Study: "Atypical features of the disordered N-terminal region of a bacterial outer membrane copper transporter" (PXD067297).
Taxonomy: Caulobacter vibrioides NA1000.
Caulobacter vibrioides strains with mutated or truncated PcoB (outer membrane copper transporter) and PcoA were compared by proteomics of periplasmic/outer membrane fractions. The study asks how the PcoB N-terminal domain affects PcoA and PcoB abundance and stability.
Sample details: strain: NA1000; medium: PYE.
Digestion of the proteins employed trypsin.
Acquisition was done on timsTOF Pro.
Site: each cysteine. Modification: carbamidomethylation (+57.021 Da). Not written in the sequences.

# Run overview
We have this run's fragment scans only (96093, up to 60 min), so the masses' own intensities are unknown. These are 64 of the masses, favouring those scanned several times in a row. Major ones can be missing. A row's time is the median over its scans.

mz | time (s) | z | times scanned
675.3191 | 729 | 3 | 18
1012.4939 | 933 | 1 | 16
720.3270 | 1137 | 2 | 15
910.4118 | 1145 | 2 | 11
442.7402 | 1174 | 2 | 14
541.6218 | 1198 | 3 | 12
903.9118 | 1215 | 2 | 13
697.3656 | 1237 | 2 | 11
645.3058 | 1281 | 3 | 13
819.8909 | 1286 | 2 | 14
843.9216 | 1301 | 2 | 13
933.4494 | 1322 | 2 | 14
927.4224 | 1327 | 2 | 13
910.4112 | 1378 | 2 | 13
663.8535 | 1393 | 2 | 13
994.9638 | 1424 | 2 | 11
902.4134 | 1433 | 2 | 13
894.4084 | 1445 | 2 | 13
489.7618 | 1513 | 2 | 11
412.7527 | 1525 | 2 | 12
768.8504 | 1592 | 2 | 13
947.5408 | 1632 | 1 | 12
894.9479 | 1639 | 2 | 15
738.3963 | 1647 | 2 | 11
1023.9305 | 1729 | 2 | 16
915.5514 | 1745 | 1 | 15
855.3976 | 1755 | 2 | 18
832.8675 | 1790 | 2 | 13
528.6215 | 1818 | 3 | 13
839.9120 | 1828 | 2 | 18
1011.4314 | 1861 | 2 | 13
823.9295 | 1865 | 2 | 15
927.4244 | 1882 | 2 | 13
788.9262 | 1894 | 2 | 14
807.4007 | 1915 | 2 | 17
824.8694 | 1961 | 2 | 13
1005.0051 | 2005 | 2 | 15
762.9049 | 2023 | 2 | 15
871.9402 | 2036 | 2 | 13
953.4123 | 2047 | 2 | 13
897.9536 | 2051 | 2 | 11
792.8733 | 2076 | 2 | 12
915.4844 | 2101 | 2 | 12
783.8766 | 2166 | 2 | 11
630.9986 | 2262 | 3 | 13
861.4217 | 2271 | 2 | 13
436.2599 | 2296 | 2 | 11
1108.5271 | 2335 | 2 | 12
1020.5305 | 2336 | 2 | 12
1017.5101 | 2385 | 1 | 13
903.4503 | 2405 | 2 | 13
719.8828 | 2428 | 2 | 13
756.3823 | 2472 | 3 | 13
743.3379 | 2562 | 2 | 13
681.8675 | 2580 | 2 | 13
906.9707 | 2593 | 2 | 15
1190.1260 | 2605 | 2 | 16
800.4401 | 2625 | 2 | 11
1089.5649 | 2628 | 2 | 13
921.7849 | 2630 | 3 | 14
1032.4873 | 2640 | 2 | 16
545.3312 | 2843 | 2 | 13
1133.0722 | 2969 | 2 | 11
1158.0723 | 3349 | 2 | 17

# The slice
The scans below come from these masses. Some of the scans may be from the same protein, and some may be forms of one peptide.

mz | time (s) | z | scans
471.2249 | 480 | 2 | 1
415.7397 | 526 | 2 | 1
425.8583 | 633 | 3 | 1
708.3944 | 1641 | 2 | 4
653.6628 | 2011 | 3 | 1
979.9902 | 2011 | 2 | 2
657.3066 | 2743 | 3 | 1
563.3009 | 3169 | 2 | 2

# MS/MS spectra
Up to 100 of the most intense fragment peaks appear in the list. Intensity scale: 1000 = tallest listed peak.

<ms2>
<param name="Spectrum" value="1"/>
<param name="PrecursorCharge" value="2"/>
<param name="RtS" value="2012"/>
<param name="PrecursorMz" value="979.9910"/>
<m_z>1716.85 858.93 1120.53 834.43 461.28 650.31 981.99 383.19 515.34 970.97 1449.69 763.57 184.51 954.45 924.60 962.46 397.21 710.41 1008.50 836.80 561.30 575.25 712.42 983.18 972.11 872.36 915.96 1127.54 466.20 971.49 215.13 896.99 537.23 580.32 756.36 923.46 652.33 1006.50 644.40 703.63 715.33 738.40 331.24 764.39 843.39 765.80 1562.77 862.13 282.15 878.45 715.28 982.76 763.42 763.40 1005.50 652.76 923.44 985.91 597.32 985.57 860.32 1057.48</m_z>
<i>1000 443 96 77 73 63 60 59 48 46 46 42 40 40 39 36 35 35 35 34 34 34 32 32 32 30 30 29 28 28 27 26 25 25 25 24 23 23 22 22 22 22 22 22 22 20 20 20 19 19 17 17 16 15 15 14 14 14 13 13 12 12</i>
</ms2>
Candidate peptides:
  IEPGIDITDQSEAEWKK | 0.99
Source protein: Carboxymethylenebutenolidase (CCNA_03874, A0A0H3CEA0)
Labelled peaks:
m/z 383.19: internal-PGID
m/z 397.21: b4
m/z 461.28: y3
m/z 597.32: internal-PGIDIT
m/z 710.41: a7
m/z 738.40: b7
m/z 858.93: y15++
m/z 923.44: y16++
m/z 970.97: parent-H2O++
m/z 1005.50: y8
m/z 1120.53: y9
m/z 1449.69: y12
m/z 1562.77: y13
m/z 1716.85: y15

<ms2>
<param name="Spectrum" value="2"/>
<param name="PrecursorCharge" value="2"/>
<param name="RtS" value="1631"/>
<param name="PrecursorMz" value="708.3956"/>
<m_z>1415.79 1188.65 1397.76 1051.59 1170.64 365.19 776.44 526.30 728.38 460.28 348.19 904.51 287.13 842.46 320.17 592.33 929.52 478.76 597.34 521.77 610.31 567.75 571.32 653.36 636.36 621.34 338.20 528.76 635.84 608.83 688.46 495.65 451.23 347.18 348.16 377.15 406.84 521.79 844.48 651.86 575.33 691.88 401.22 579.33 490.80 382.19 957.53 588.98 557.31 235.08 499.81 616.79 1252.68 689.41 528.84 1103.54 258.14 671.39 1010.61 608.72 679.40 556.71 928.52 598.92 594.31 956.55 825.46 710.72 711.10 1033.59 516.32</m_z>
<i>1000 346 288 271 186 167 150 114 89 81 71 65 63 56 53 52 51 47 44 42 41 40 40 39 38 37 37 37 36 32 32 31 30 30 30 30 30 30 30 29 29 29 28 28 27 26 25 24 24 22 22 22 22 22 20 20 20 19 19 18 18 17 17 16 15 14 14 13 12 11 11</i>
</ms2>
Candidate peptides:
  LNHPLLMHIAEK | 0.99
Source protein: Carboxymethylenebutenolidase (CCNA_03874, A0A0H3CEA0)
Labelled peaks:
m/z 258.14: y2-H2O
m/z 347.18: b3-H2O
m/z 348.16: b3-NH3
m/z 365.19: b3
m/z 382.19: internal-LMH
m/z 401.22: b7-H2O++
m/z 451.23: internal-HIAE
m/z 460.28: y4
m/z 478.76: b8++
m/z 526.30: y9++
m/z 557.31: b5-H2O
m/z 575.33: b5
m/z 579.33: y5-H2O
m/z 592.33: internal-PLLMH
m/z 597.34: y5
m/z 651.86: y11++
m/z 671.39: b6-NH3
m/z 728.38: y6
m/z 1033.59: y9-H2O
m/z 1051.59: y9
m/z 1170.64: y10-H2O
m/z 1188.65: y10
m/z 1415.79: parent

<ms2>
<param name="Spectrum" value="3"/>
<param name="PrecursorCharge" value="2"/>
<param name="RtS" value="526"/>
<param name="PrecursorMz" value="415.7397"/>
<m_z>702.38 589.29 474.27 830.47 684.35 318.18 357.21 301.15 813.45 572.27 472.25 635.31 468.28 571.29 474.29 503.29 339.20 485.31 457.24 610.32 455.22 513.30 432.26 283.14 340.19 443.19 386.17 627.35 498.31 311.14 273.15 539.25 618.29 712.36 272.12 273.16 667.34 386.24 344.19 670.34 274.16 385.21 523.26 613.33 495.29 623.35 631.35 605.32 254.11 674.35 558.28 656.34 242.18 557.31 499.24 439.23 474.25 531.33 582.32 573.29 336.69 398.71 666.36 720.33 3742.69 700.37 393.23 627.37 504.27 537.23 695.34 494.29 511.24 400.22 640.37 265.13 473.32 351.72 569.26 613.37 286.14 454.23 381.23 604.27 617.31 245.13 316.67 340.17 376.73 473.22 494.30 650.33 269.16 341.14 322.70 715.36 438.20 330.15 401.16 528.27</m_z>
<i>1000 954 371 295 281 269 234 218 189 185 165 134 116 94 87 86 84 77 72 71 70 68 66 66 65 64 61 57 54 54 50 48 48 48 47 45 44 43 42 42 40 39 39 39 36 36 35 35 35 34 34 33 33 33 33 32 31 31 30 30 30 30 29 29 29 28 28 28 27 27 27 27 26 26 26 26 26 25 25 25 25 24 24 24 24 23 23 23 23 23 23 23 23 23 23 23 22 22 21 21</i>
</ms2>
Candidate peptides:
  KLDGVNGK | 0.99
Source protein: Carboxymethylenebutenolidase (CCNA_03874, A0A0H3CEA0)
Labelled peaks:
m/z 242.18: b2
m/z 272.12: internal-DGV
m/z 301.15: y3-NH3
m/z 318.18: y3
m/z 339.20: b3-H2O
m/z 340.19: b3-NH3
m/z 357.21: b3
m/z 385.21: internal-LDGV
m/z 386.17: internal-DGVN
m/z 400.22: y4-NH3
m/z 457.24: y5-NH3
m/z 474.27: y5
m/z 485.31: a5
m/z 495.29: b5-H2O
m/z 513.30: b5
m/z 571.29: y6-H2O
m/z 572.27: y6-NH3
m/z 589.29: y6
m/z 610.32: b6-NH3
m/z 666.36: b7-H2O
m/z 667.34: b7-NH3
m/z 702.38: y7
m/z 830.47: parent

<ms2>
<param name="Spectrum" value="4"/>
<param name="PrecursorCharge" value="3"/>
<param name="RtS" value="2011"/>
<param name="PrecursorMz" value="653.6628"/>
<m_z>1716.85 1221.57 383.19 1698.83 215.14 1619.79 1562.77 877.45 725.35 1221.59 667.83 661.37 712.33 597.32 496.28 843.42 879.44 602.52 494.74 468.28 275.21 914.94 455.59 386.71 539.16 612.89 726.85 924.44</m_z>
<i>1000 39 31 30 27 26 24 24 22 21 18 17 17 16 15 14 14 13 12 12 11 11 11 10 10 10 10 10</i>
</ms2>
Candidate peptides:
  IEPGIDITDQSEAEWKK | 0.99
Source protein: Carboxymethylenebutenolidase (CCNA_03874, A0A0H3CEA0)
Labelled peaks:
m/z 215.14: a2
m/z 275.21: y2
m/z 383.19: internal-PGID
m/z 386.71: y6-H2O++
m/z 494.74: y8-NH3++
m/z 597.32: internal-PGIDIT
m/z 661.37: y5
m/z 667.83: y11++
m/z 725.35: y12++
m/z 877.45: y7
m/z 914.94: y16-NH3++
m/z 1221.57: y10
m/z 1562.77: y13
m/z 1619.79: y14
m/z 1698.83: y15-H2O
m/z 1716.85: y15

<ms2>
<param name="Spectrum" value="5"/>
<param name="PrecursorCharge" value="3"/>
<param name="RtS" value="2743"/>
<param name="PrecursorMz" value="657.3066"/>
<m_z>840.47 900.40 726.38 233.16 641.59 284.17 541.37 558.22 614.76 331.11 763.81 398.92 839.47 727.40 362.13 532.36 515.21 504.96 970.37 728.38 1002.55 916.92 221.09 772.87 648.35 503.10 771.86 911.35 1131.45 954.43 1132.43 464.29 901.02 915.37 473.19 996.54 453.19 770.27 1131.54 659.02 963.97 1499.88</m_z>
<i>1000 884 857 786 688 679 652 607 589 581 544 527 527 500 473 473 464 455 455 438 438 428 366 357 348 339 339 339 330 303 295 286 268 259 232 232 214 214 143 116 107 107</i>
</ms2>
Candidate peptides:
  GLCPHCGEGYLFDGFLK | 0.90
Source protein: Zinc-finger protein (CCNA_03512, A0A0H3CDH3)
Labelled peaks:
m/z 464.29: y4
m/z 726.38: y6
m/z 771.86: y13++
m/z 839.47: y7
m/z 900.40: y15++
m/z 911.35: b8
m/z 1131.45: b10

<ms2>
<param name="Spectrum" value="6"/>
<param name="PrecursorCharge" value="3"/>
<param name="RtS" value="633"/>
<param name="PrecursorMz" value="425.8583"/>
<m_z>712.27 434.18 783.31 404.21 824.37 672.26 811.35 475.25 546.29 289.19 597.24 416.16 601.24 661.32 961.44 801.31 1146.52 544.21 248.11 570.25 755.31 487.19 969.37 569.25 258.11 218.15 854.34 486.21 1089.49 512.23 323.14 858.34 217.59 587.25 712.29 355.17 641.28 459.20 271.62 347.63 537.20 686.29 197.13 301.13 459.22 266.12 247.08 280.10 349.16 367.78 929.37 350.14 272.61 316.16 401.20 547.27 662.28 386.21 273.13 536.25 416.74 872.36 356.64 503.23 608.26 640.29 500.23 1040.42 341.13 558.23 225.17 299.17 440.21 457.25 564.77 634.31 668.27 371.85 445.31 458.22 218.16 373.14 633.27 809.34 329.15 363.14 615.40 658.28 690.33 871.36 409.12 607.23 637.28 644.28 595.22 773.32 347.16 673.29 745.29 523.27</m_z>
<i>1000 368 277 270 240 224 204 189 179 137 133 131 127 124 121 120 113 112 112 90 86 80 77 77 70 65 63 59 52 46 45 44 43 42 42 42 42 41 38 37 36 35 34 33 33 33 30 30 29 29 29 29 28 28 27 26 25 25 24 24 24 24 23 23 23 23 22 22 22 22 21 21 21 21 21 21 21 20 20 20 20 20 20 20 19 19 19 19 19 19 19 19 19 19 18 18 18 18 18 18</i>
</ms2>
Candidate peptides:
  EGGAHYDAADAAK | 0.99
Source protein: Carboxymethylenebutenolidase (CCNA_03874, A0A0H3CEA0)
Labelled peaks:
m/z 217.59: b5-H2O++
m/z 218.15: y2
m/z 258.11: internal-DAA
m/z 266.12: internal-GAH
m/z 273.13: internal-HY-CO
m/z 289.19: y3
m/z 301.13: internal-HY
m/z 323.14: internal-GGAH
m/z 356.64: b7-H2O++
m/z 386.21: y4-H2O
m/z 404.21: y4
m/z 416.16: internal-HYD
m/z 434.18: b5-H2O
m/z 457.25: y5-H2O
m/z 458.22: y5-NH3
m/z 475.25: y5
m/z 487.19: internal-AHYD
m/z 536.25: y11-H2O++
m/z 546.29: y6
m/z 564.77: y12-H2O++
m/z 597.24: b6-H2O
m/z 644.28: y7-NH3
m/z 661.32: y7
m/z 712.27: b7-H2O
m/z 773.32: a8
m/z 783.31: b8-H2O
m/z 801.31: b8
m/z 824.37: y8
m/z 854.34: b9-H2O
m/z 872.36: b9
m/z 961.44: y9
m/z 969.37: b10-H2O
m/z 1040.42: b11-H2O
m/z 1089.49: y11
m/z 1146.52: y12

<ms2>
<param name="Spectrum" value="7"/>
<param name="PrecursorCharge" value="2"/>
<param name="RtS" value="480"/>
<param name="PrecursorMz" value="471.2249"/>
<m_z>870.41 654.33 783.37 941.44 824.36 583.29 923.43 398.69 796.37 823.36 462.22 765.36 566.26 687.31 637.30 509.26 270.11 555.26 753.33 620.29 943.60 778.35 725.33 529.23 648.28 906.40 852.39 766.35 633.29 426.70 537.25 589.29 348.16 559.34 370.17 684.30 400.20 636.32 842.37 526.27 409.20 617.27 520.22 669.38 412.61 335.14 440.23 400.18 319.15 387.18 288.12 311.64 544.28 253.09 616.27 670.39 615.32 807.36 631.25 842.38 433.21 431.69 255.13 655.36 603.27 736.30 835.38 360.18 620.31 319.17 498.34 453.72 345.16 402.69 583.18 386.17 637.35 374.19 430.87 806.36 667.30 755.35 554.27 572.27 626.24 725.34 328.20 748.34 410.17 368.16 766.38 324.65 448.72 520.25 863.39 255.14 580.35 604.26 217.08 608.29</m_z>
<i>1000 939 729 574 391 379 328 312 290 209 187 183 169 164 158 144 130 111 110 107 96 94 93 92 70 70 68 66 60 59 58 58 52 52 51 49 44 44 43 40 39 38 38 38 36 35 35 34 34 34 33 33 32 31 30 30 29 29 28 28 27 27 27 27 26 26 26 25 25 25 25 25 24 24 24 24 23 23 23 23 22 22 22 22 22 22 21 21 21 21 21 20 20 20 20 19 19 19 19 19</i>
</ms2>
Candidate peptides:
  ASEAGRDHV | 0.99
Source protein: Zinc-finger protein (CCNA_03512, A0A0H3CDH3)
Labelled peaks:
m/z 217.08: internal-SE
m/z 253.09: internal-DH
m/z 255.13: y4-NH3++
m/z 255.14: y2
m/z 270.11: b3-H2O
m/z 288.12: b3
m/z 319.15: y6-NH3++
m/z 370.17: y3
m/z 426.70: y8-H2O++
m/z 462.22: parent-H2O++
m/z 526.27: y4
m/z 544.28: a6
m/z 554.27: b6-H2O
m/z 566.26: y5-NH3
m/z 572.27: b6
m/z 583.29: y5
m/z 636.32: y6-H2O
m/z 637.30: y6-NH3
m/z 654.33: y6
m/z 687.31: b7
m/z 765.36: y7-H2O
m/z 766.35: y7-NH3
m/z 783.37: y7
m/z 796.37: a8
m/z 806.36: b8-H2O
m/z 824.36: b8
m/z 852.39: y8-H2O
m/z 870.41: y8
m/z 941.44: parent

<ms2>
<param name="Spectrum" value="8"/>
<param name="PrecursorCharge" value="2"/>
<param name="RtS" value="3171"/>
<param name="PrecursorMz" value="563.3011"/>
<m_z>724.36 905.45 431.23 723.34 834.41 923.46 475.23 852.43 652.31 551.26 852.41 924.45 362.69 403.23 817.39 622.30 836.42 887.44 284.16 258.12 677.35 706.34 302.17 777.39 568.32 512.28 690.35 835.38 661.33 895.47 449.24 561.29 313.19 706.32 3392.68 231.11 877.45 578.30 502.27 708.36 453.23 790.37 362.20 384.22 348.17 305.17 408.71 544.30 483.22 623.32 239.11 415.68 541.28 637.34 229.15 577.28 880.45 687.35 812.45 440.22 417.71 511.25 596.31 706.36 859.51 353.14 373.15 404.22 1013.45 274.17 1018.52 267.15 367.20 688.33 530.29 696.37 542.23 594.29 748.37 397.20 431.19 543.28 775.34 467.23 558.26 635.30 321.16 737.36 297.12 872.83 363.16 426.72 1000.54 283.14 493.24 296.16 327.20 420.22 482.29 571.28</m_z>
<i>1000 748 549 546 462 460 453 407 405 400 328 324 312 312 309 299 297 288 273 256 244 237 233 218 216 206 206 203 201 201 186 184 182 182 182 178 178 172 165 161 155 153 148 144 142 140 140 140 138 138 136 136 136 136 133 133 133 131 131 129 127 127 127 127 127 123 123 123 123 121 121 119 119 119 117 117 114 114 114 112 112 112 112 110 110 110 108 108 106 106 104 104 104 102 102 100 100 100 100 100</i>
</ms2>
Candidate peptides:
  SLTFFQQALA | 0.99
Source protein: Carboxymethylenebutenolidase (CCNA_03874, A0A0H3CEA0)
Labelled peaks:
m/z 274.17: y3
m/z 284.16: b3-H2O
m/z 302.17: b3
m/z 313.19: internal-QAL
m/z 384.22: y4-H2O
m/z 431.23: b4-H2O
m/z 449.24: b4
m/z 475.23: internal-FQQA
m/z 530.29: y5
m/z 551.26: internal-FFQQ
m/z 568.32: a5
m/z 578.30: b5-H2O
m/z 596.31: b5
m/z 677.35: y6
m/z 706.36: b6-H2O
m/z 724.36: b6
m/z 834.41: b7-H2O
m/z 852.43: b7
m/z 895.47: a8
m/z 905.45: b8-H2O
m/z 923.46: b8
m/z 1018.52: b9-H2O

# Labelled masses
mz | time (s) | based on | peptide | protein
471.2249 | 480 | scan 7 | ASEAGRDHV | Zinc-finger protein (A0A0H3CDH3)
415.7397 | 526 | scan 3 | KLDGVNGK | Carboxymethylenebutenolidase (A0A0H3CEA0)
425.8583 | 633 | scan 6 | EGGAHYDAADAAK | Carboxymethylenebutenolidase (A0A0H3CEA0)
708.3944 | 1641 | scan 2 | LNHPLLMHIAEK | Carboxymethylenebutenolidase (A0A0H3CEA0)
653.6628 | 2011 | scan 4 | IEPGIDITDQSEAEWKK | Carboxymethylenebutenolidase (A0A0H3CEA0)
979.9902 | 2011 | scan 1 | IEPGIDITDQSEAEWKK | Carboxymethylenebutenolidase (A0A0H3CEA0)
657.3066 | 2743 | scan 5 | GLCPHCGEGYLFDGFLK | Zinc-finger protein (A0A0H3CDH3)
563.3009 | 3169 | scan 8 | SLTFFQQALA | Carboxymethylenebutenolidase (A0A0H3CEA0)

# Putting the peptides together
- Scans 1, 2, 3, 4, 6 and 8: 5 peptides of Carboxymethylenebutenolidase (CCNA_03874, A0A0H3CEA0). These scans cover residues 65-81, 107-114, 157-168, 205-217 and 222-231 of its 231 residues.
- Scans 5 and 7: 2 peptides of Zinc-finger protein (CCNA_03512, A0A0H3CDH3). These scans cover residues 13-29 and 112-120 of its 120 residues.